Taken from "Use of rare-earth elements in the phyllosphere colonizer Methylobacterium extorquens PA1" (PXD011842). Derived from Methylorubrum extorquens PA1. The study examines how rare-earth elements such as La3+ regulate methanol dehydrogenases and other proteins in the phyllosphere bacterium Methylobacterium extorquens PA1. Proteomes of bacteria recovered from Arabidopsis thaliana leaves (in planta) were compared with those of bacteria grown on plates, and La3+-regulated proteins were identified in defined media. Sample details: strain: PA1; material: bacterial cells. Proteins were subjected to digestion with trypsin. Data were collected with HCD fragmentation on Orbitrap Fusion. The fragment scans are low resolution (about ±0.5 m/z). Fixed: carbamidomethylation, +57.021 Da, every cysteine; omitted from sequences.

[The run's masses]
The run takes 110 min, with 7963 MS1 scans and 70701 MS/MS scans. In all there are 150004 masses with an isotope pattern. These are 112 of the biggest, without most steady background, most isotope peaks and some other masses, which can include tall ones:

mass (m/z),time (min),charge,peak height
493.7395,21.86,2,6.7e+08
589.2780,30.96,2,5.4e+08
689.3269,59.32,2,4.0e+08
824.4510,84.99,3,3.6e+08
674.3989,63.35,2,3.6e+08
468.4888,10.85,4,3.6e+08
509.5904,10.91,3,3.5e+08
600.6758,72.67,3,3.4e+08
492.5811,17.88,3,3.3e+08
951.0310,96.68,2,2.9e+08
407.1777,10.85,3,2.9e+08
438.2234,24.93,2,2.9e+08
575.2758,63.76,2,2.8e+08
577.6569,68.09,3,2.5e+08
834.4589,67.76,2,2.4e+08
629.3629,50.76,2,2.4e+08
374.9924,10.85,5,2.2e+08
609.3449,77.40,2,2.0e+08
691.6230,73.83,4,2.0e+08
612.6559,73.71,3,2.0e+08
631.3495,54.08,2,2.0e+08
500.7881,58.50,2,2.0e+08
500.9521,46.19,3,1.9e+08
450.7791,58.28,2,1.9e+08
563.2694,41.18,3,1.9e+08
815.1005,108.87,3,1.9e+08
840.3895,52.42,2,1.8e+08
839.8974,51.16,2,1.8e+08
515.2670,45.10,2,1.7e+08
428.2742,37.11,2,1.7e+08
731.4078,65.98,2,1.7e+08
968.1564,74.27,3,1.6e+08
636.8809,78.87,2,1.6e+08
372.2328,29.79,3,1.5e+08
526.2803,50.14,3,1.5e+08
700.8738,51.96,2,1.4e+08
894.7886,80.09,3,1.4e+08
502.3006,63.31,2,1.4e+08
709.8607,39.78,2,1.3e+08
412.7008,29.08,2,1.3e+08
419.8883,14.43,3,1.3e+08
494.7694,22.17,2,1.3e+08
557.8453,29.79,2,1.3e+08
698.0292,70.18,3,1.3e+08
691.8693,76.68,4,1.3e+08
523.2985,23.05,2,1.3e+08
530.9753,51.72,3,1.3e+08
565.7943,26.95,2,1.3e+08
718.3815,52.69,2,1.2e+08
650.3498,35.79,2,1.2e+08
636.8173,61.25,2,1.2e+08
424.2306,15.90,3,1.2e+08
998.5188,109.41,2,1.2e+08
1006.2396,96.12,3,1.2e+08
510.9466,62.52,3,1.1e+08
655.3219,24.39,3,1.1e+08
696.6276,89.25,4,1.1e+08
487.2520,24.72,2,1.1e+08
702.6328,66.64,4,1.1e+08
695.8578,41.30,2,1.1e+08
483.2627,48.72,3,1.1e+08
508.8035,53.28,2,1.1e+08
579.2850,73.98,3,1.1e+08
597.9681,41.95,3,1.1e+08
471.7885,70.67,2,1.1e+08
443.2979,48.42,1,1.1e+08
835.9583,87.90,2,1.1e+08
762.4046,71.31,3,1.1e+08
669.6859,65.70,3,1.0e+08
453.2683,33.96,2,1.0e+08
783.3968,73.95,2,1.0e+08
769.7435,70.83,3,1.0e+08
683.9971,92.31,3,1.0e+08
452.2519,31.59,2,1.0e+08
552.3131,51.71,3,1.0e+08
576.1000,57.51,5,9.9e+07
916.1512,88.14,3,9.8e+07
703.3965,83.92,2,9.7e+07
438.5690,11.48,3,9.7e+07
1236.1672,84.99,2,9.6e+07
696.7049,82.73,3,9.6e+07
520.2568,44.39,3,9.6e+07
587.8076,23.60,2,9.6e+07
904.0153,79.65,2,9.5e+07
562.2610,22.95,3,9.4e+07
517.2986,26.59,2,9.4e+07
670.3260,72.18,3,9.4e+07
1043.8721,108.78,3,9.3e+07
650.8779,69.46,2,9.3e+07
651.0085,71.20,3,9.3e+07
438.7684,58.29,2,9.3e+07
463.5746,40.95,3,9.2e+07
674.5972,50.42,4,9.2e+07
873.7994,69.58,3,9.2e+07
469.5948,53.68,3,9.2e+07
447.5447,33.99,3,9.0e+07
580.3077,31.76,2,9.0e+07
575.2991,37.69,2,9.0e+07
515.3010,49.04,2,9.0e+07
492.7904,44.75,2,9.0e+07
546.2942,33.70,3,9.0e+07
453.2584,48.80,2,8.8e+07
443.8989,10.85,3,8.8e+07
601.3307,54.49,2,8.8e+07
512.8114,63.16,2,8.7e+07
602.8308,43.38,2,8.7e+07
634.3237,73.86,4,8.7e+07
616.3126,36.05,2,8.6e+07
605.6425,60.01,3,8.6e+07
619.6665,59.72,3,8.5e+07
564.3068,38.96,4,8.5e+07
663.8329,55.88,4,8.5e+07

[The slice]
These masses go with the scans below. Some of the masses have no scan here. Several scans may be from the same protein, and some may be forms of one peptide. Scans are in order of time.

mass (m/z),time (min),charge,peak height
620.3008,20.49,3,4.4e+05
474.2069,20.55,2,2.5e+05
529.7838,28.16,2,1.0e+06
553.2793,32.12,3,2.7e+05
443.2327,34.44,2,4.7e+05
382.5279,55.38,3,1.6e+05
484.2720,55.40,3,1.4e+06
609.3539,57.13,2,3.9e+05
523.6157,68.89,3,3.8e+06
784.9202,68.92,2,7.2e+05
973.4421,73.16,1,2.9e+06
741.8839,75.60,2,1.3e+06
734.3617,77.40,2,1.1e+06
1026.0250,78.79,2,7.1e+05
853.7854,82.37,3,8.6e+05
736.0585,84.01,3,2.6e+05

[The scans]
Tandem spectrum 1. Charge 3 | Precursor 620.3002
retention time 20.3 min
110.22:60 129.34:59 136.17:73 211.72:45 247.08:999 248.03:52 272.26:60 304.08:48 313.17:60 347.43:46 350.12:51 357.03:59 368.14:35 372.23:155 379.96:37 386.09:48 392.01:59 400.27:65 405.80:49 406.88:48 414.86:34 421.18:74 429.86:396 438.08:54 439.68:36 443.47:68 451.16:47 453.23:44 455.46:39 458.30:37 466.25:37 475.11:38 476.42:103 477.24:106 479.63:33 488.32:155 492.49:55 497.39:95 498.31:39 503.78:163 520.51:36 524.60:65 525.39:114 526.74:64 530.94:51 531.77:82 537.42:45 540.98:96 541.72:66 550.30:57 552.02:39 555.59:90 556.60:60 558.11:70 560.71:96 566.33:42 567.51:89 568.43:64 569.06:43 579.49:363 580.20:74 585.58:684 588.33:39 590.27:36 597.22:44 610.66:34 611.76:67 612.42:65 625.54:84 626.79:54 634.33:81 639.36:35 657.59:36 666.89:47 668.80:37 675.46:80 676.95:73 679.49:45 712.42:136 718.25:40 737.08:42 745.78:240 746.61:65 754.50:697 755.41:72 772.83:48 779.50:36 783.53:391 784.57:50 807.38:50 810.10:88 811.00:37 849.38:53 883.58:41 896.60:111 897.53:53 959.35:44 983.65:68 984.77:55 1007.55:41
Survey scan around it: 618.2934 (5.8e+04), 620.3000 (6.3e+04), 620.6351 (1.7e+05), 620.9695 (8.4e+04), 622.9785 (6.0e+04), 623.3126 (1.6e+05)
ID: no reliable match

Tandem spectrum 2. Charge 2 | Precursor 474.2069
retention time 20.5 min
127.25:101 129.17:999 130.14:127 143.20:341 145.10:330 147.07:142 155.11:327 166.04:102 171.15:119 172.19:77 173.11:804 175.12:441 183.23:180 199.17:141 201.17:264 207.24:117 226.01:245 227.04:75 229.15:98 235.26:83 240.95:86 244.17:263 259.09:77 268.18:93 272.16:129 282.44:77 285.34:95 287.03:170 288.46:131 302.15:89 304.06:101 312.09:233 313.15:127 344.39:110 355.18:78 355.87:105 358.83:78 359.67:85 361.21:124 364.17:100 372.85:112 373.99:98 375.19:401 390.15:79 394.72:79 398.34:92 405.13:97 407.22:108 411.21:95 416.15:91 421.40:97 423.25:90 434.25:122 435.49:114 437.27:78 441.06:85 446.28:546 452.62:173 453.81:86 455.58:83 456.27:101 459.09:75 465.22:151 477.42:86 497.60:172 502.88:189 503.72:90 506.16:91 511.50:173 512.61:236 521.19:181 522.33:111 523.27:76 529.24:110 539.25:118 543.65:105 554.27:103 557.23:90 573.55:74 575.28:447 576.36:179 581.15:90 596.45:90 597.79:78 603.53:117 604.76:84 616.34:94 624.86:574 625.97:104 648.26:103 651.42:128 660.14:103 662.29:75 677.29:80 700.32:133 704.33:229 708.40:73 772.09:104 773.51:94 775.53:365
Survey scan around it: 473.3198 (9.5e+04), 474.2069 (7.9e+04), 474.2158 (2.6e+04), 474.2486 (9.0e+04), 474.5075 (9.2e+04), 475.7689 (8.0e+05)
ID: no confident match

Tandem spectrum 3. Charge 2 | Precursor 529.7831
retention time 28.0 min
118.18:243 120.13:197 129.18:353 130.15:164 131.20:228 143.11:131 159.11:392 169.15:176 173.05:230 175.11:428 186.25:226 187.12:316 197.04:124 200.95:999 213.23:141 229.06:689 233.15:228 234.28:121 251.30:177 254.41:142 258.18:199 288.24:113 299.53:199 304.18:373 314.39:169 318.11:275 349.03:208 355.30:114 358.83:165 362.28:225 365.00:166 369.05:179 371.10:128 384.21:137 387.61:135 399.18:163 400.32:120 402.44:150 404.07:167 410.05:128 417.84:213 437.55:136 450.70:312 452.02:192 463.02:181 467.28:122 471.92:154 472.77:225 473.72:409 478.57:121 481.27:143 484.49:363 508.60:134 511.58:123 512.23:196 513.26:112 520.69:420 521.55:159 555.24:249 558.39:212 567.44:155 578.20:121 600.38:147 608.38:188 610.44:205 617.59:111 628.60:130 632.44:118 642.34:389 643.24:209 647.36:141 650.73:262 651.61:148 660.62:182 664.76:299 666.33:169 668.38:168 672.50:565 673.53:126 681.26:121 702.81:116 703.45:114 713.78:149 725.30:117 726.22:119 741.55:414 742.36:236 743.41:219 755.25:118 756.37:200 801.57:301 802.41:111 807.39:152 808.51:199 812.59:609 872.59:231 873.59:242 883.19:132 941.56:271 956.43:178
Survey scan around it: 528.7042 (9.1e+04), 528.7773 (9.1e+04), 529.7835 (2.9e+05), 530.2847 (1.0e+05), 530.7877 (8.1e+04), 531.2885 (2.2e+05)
ID: SAVENGVNLR
Confidence: 90%
Next best: n/a
Protein: Glycine dehydrogenase (decarboxylating) (gcvP, A0A2N9AXB4, Methylorubrum extorquens)
What each peak is: 131.20 a2; 159.11 b2; 175.11 y1; 258.18 b3; 288.24 y2; 402.44 y3; 450.70 y8^2+; 520.69 precursor-18^2+; 558.39 y5 or b6; 672.50 y6; 673.53 y6 isotope; 801.57 y7; 802.41 y7 isotope

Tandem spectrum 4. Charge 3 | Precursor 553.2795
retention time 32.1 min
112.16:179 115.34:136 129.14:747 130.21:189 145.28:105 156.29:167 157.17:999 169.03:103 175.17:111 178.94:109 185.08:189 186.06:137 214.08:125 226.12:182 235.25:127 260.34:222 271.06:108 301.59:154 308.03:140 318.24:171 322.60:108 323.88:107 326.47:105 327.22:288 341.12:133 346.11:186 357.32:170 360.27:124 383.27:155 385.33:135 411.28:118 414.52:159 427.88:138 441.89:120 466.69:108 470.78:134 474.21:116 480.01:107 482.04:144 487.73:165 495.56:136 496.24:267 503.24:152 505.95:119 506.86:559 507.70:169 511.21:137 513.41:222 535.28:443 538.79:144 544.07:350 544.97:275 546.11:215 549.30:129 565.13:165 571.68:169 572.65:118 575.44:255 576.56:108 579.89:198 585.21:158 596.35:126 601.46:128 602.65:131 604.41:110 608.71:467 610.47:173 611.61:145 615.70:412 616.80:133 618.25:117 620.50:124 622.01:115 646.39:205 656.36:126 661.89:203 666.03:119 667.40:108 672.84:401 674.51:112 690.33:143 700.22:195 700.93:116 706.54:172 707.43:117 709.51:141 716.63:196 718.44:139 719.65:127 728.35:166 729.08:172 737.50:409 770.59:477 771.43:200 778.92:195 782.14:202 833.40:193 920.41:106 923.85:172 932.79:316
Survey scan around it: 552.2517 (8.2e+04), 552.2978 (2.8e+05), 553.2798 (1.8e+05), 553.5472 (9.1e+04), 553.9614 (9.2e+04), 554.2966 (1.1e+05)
ID: AIEEGQMDKANNPLK
Confidence: 95%
Next best: n/a
Protein: Glycine dehydrogenase (decarboxylating) (gcvP, A0A2N9AXB4, Methylorubrum extorquens)
What each peak is: 129.14 y1-18; 157.17 a2; 185.08 b2; 260.34 y2; 357.32 y3; 579.89 y10^2+; 608.71 y11^2+; 656.36 y6; 672.84 y12^2+; 737.50 y13^2+

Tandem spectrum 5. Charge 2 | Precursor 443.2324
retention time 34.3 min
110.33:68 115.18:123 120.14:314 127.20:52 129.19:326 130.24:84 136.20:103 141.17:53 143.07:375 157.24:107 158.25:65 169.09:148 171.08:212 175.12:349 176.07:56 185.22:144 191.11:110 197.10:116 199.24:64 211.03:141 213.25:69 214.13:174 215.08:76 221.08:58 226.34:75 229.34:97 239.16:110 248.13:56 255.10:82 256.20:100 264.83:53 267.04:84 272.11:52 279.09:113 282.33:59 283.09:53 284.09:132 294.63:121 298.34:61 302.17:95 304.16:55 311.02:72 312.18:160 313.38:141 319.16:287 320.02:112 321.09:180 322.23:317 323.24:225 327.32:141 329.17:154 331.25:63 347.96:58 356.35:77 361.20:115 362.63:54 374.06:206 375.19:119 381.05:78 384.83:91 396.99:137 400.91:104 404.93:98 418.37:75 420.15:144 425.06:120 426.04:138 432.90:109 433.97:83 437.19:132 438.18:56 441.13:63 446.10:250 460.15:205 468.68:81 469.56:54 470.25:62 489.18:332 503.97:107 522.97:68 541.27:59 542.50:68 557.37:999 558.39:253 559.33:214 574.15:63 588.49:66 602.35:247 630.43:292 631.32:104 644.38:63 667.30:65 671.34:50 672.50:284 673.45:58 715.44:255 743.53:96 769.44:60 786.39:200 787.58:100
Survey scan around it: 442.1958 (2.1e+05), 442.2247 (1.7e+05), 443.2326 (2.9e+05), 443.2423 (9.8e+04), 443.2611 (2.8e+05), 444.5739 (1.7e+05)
ID: VNDPVWR
Confidence: 99%
Next best: n/a
Protein: Leucyl aminopeptidase family protein (KEC54_16570, A0AAX3W9H1, Methylorubrum extorquens)
What each peak is: 175.12 y1; 197.10 b2-17; 214.13 b2; 312.18 b3-17; 329.17 b3; 361.20 y2; 460.15 y3; 557.37 y4; 558.39 y4 isotope; 672.50 y5; 673.45 y5 isotope; 769.44 y6-17; 786.39 y6; 787.58 y6 isotope

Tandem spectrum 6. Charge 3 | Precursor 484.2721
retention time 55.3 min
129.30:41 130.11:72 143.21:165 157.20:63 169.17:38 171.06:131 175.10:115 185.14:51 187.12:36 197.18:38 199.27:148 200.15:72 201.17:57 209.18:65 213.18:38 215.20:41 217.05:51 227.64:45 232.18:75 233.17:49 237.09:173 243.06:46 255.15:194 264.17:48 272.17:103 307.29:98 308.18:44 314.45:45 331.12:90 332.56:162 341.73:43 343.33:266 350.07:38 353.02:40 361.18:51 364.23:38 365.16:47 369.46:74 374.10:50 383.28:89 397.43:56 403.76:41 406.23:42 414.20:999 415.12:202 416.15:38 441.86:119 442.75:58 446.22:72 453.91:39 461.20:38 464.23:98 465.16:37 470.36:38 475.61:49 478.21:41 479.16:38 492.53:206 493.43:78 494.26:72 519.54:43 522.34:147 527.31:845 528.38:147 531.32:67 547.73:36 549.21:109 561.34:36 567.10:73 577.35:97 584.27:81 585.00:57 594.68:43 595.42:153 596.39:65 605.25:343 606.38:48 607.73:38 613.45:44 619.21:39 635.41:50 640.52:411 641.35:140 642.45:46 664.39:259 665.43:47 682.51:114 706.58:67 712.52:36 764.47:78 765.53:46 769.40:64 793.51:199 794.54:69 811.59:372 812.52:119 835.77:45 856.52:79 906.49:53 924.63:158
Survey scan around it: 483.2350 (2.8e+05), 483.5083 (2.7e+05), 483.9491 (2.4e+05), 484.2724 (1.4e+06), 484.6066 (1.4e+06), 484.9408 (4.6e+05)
ID: HVASSLSEILAAPR
Confidence: 99%
Next best: n/a
Protein: Uncharacterized protein (KEC54_04420, A0A1P8QKE1, Methylorubrum extorquens)
What each peak is: 175.10 y1; 237.09 b2; 255.15 y2-17; 272.17 y2; 343.33 y3; 414.20 y4; 415.12 y4 isotope; 464.23 b5-18; 465.16 b5-18 isotope; 527.31 y5; 528.38 y5 isotope; 577.35 b6-18; 595.42 b6; 596.39 b6 isotope; 640.52 y6; 641.35 y6 isotope; 664.39 b7-18; 665.43 b7-18 isotope; 682.51 b7; 793.51 b8-18; 794.54 b8-18 isotope; 811.59 b8; 812.52 b8 isotope; 856.52 y8; 924.63 b9

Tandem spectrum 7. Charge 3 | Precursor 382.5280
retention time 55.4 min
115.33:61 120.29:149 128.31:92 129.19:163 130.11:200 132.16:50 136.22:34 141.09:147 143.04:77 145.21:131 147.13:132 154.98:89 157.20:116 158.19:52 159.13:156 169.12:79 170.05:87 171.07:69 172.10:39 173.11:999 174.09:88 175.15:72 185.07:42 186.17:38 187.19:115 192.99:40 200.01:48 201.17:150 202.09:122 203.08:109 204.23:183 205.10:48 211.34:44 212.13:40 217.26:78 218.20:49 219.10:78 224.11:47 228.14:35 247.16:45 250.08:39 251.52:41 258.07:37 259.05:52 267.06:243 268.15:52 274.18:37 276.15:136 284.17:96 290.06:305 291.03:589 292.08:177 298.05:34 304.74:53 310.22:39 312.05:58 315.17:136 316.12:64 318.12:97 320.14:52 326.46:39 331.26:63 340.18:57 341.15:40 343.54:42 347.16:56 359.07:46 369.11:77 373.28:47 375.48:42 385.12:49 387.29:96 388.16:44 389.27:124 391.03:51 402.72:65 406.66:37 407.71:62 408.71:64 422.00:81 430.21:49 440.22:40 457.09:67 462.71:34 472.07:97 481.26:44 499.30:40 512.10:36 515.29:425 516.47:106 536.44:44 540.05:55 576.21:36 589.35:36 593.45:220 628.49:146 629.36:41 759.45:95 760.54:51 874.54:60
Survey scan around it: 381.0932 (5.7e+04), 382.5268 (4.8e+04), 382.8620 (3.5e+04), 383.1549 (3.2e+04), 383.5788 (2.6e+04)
ID: none found

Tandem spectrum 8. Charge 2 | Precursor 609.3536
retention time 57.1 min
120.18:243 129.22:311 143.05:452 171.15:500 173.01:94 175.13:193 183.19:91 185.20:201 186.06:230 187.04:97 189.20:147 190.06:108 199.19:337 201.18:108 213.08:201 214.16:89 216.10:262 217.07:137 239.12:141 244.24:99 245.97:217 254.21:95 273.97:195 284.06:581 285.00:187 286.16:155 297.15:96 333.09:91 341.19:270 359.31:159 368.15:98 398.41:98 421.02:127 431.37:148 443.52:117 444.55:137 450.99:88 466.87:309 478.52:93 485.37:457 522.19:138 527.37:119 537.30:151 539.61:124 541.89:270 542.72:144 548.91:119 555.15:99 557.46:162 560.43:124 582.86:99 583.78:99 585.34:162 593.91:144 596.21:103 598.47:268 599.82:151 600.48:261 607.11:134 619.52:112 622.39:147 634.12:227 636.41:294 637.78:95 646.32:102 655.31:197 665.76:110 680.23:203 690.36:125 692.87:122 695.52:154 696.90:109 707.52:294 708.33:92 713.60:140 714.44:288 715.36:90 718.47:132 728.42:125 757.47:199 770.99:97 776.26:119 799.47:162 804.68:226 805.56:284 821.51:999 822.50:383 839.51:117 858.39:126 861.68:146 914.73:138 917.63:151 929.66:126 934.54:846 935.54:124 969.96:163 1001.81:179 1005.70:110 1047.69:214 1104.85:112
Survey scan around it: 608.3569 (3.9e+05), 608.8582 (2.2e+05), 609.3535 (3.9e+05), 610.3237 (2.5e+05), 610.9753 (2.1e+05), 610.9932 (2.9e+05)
ID: VAILNANYIAR
Confidence: 99%
Next best: n/a
Protein: Glycine dehydrogenase (decarboxylating) (gcvP, A0A2N9AXB4, Methylorubrum extorquens)
What each peak is: 143.05 a2; 171.15 b2; 175.13 y1; 284.06 b3; 359.31 y3; 600.48 precursor-18^2+; 636.41 y5; 690.36 y6-17; 707.52 y6; 708.33 y6 isotope; 821.51 y7; 822.50 y7 isotope; 934.54 y8; 935.54 y8 isotope; 1047.69 y9

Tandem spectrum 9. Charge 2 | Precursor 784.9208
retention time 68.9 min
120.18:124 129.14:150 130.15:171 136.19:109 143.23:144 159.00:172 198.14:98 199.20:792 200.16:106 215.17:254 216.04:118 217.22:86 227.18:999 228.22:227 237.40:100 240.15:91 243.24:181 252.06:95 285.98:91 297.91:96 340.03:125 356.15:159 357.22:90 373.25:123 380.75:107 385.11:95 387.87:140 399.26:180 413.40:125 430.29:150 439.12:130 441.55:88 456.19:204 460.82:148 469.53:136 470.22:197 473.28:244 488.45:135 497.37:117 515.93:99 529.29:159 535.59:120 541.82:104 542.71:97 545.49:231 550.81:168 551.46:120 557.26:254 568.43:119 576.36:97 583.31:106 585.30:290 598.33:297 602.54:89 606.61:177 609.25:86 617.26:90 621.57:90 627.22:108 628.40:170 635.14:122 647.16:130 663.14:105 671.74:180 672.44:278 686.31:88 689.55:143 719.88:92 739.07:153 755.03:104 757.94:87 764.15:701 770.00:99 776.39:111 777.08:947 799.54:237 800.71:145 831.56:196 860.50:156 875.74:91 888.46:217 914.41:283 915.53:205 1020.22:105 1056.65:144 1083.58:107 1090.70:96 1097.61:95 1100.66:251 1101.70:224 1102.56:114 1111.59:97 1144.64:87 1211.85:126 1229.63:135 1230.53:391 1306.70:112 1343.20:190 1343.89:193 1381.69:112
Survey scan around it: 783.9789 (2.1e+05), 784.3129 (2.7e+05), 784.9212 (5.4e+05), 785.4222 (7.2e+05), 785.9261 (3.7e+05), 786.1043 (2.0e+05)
ID: LLIEWDTLEAHTK
Confidence: 99%
Next best: n/a
Protein: Antibiotic biosynthesis monooxygenase (TK0001_3169, A0A2N9AQY4, Methylorubrum extorquens)
What each peak is: 129.14 y1-18; 159.00 W immonium; 199.20 a2; 227.18 b2; 385.11 y3; 456.19 y4; 550.81 y9^2+; 585.30 y5; 799.54 y7; 800.71 y7 isotope; 914.41 y8; 915.53 y8 isotope; 1100.66 y9; 1229.63 y10

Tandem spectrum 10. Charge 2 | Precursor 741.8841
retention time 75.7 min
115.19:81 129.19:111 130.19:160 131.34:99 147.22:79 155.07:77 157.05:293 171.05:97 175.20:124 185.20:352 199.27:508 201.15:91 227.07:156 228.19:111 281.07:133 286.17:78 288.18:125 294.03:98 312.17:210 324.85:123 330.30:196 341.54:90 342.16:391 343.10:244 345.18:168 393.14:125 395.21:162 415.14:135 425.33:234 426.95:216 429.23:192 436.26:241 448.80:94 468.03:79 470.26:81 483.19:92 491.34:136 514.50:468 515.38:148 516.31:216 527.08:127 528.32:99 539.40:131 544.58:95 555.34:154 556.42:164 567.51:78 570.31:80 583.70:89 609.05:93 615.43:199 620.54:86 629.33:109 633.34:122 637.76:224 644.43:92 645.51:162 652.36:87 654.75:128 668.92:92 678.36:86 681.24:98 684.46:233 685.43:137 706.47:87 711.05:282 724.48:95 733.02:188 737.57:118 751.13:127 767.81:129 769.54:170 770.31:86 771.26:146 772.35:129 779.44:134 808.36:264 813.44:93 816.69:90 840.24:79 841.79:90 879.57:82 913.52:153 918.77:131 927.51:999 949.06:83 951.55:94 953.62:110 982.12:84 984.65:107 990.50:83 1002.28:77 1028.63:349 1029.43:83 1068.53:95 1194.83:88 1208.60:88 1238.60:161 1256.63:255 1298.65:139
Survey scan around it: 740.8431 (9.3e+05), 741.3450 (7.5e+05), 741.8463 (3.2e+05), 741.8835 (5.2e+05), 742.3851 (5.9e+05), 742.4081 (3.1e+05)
ID: LIDLTWGPEDAPR
Confidence: 99%
Next best: n/a
Protein: Leucyl aminopeptidase family protein (KEC54_16570, A0AAX3W9H1, Methylorubrum extorquens)
What each peak is: 175.20 y1; 199.27 a2; 227.07 b2; 342.16 b3; 556.42 b5; 570.31 y5-17; 684.46 y6; 685.43 y6 isotope; 724.48 b6-18 or y7-17; 733.02 precursor-18^2+; 927.51 y8; 1028.63 y9; 1256.63 y11

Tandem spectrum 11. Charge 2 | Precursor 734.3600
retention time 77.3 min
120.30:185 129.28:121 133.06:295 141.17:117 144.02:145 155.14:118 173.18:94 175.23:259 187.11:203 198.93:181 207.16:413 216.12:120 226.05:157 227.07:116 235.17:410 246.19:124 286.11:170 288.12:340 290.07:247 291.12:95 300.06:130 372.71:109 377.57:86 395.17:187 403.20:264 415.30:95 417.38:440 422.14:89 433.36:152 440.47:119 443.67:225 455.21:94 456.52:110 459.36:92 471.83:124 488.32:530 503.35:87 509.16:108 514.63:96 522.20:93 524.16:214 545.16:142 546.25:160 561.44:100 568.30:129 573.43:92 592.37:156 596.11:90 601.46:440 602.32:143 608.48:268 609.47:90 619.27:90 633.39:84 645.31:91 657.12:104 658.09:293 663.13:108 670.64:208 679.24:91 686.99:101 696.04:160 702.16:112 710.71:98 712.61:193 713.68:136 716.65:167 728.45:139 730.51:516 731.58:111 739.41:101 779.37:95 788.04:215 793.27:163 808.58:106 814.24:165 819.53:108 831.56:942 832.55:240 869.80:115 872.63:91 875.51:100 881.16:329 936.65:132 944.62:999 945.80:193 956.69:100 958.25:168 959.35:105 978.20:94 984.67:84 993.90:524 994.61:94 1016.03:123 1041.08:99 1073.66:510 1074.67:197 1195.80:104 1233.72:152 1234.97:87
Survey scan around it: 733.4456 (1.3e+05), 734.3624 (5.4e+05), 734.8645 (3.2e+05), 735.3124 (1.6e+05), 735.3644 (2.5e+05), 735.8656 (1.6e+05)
ID: SFCELTEIAELR
Confidence: 99%
Next best: n/a
Protein: Uncharacterized protein (TK0001_0829, A0A2N9AJB0, Methylorubrum extorquens)
What each peak is: 120.30 F immonium; 175.23 y1; 207.16 a2; 235.17 b2; 288.12 y2; 395.17 b3; 417.38 y3; 488.32 y4; 524.16 b4; 601.46 y5; 602.32 y5 isotope; 619.27 b5-18; 730.51 y6; 731.58 y6 isotope; 831.56 y7; 832.55 y7 isotope; 944.62 y8; 945.80 y8 isotope; 1073.66 y9; 1074.67 y9 isotope; 1233.72 y10

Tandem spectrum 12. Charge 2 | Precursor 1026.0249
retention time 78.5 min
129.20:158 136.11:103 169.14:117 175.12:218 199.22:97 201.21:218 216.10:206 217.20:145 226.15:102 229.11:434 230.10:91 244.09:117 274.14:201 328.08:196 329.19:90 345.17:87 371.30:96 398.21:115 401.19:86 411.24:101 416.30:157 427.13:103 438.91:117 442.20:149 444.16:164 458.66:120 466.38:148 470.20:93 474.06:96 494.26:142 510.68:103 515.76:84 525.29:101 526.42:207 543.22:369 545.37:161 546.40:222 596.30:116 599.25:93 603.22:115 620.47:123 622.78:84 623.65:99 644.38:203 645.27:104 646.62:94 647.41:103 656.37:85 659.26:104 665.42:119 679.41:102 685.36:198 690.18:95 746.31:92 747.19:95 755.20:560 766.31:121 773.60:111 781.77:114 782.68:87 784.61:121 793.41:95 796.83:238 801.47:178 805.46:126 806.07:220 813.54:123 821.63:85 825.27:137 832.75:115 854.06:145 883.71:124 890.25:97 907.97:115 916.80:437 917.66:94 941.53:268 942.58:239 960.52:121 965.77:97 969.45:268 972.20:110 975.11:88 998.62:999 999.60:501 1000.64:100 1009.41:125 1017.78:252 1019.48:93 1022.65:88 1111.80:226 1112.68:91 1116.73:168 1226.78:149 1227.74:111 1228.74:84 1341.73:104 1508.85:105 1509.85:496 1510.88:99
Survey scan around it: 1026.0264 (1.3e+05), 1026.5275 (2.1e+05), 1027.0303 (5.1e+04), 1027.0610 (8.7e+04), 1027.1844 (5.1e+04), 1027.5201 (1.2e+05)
ID: DLVNTPANDLGPAEVEAAVR
Confidence: 99%
Next best: n/a
Protein: Leucyl aminopeptidase family protein (KEC54_16570, A0AAX3W9H1, Methylorubrum extorquens)
What each peak is: 175.12 y1; 201.21 a2; 229.11 b2; 274.14 y2; 345.17 y3; 398.21 y4-18; 416.30 y4; 442.20 b4; 525.29 b5-18; 543.22 b5; 545.37 y5; 644.38 y6; 645.27 y6 isotope; 755.20 y15^2+; 805.46 y16^2+; 825.27 b8; 941.53 y9; 998.62 y10; 999.60 y10 isotope; 1226.78 y12; 1227.74 y12 isotope; 1508.85 y15

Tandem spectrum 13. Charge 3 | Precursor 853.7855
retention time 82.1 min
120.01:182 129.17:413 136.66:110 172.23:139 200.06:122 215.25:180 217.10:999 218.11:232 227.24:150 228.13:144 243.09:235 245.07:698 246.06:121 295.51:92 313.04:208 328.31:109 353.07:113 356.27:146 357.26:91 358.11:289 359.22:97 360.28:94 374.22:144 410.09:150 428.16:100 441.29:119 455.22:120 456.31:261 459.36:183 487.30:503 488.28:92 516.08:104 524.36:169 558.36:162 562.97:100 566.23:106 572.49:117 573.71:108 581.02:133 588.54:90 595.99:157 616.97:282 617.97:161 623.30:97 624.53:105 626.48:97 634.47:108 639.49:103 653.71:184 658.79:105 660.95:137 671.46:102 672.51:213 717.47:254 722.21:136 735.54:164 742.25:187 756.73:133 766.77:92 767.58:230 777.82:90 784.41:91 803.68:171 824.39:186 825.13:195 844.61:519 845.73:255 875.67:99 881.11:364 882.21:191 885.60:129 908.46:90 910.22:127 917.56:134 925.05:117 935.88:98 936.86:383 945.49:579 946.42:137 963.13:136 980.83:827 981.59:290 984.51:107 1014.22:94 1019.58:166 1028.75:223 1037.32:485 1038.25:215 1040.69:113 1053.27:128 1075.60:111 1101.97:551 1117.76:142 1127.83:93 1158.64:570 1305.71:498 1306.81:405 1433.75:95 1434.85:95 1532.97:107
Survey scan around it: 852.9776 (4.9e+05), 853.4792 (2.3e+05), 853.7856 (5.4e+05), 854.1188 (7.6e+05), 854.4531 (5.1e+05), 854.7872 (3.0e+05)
ID: MILEIAQIDVKPGSEAEFEAGIAK
Confidence: 99%
Next best: n/a
Protein: Antibiotic biosynthesis monooxygenase (TK0001_3169, A0A2N9AQY4, Methylorubrum extorquens)
What each peak is: 120.01 F immonium; 129.17 y1-18; 200.06 y2-18; 217.10 a2; 245.07 b2; 358.11 b3; 359.22 b3 isotope; 441.29 y5-18; 459.36 y5; 487.30 b4; 488.28 b4 isotope; 671.46 b6; 717.47 y14^2+; 735.54 y7; 824.39 y16^2+; 881.11 y17^2+; 980.83 y19^2+; 1037.32 y20^2+; 1101.97 y21^2+; 1305.71 y13; 1306.81 y13 isotope; 1433.75 y14; 1434.85 y14 isotope

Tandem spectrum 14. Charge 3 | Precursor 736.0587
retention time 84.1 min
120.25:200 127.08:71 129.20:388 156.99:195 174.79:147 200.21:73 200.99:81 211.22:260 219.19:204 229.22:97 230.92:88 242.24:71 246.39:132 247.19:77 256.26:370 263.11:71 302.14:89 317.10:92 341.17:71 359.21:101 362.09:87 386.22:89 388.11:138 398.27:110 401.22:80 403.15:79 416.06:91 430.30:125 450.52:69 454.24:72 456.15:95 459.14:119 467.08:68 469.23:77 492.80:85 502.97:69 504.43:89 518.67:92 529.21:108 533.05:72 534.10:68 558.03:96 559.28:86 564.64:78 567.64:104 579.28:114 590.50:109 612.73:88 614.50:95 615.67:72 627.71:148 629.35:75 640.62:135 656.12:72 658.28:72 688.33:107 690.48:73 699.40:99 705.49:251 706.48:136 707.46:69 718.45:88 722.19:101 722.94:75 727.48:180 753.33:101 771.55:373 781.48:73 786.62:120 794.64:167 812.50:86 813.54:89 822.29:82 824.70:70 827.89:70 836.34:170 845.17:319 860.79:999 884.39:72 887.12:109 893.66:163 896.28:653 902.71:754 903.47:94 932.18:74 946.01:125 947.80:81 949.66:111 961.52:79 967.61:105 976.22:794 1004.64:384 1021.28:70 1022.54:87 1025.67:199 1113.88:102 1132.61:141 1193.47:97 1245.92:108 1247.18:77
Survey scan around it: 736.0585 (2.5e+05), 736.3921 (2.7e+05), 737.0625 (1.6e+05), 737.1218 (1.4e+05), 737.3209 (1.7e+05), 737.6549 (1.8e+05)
ID: GVVFDTGGLDIKPASNMLLMK
Confidence: 99%
Next best: n/a
Protein: Leucyl aminopeptidase family protein (KEC54_16570, A0AAX3W9H1, Methylorubrum extorquens)
What each peak is: 120.25 F immonium; 129.20 a2 or y1-18; 156.99 b2; 256.26 b3; 403.15 b4; 416.06 y11^3+; 502.97 y9^2+; 504.43 y4; 658.28 b7-18; 786.62 b16^2+; 794.64 y15^2+; 836.34 y7; 845.17 y16^2+; 902.71 y17^2+; 961.52 b10; 976.22 y18^2+; 1004.64 y9; 1025.67 y19^2+; 1132.61 y10

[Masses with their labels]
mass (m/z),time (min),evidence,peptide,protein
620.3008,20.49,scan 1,not assigned,-
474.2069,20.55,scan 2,not assigned,-
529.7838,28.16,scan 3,SAVENGVNLR,gcvP
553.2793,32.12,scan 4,AIEEGQMDKANNPLK,gcvP
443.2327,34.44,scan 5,VNDPVWR,Leucyl aminopeptidase family protein (A0AAX3W9H1)
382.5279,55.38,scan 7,not assigned,-
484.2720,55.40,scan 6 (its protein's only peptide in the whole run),HVASSLSEILAAPR,Uncharacterized protein (A0A1P8QKE1) (rests on one peptide)
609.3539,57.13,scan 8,VAILNANYIAR,gcvP
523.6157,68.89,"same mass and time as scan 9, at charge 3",LLIEWDTLEAHTK,Antibiotic biosynthesis monooxygenase (A0A2N9AQY4)
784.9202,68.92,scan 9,LLIEWDTLEAHTK,Antibiotic biosynthesis monooxygenase (A0A2N9AQY4)
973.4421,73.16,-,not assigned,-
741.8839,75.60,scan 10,LIDLTWGPEDAPR,Leucyl aminopeptidase family protein (A0AAX3W9H1)
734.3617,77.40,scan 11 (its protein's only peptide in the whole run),SFCELTEIAELR,Uncharacterized protein (A0A2N9AJB0) (rests on one peptide)
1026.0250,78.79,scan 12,DLVNTPANDLGPAEVEAAVR,Leucyl aminopeptidase family protein (A0AAX3W9H1)
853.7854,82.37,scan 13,MILEIAQIDVKPGSEAEFEAGIAK,Antibiotic biosynthesis monooxygenase (A0A2N9AQY4)
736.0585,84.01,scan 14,GVVFDTGGLDIKPASNMLLMK,Leucyl aminopeptidase family protein (A0AAX3W9H1)

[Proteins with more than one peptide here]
- Scans 3, 4 and 8: 3 peptides of Glycine dehydrogenase (decarboxylating) (gcvP, A0A2N9AXB4, Methylorubrum extorquens). These scans cover residues 402-411, 769-779 and 869-883 of its 948 residues.
- Scans 5, 10, 12 and 14: 4 peptides of Leucyl aminopeptidase family protein (KEC54_16570, A0AAX3W9H1, Methylorubrum extorquens). These scans cover residues 159-178, 216-228, 235-255 and 377-383 of its 469 residues.
- Scans 9 and 13: 2 peptides of Antibiotic biosynthesis monooxygenase (TK0001_3169, A0A2N9AQY4, Methylorubrum extorquens). These scans cover residues 1-24 and 52-64 of its 99 residues.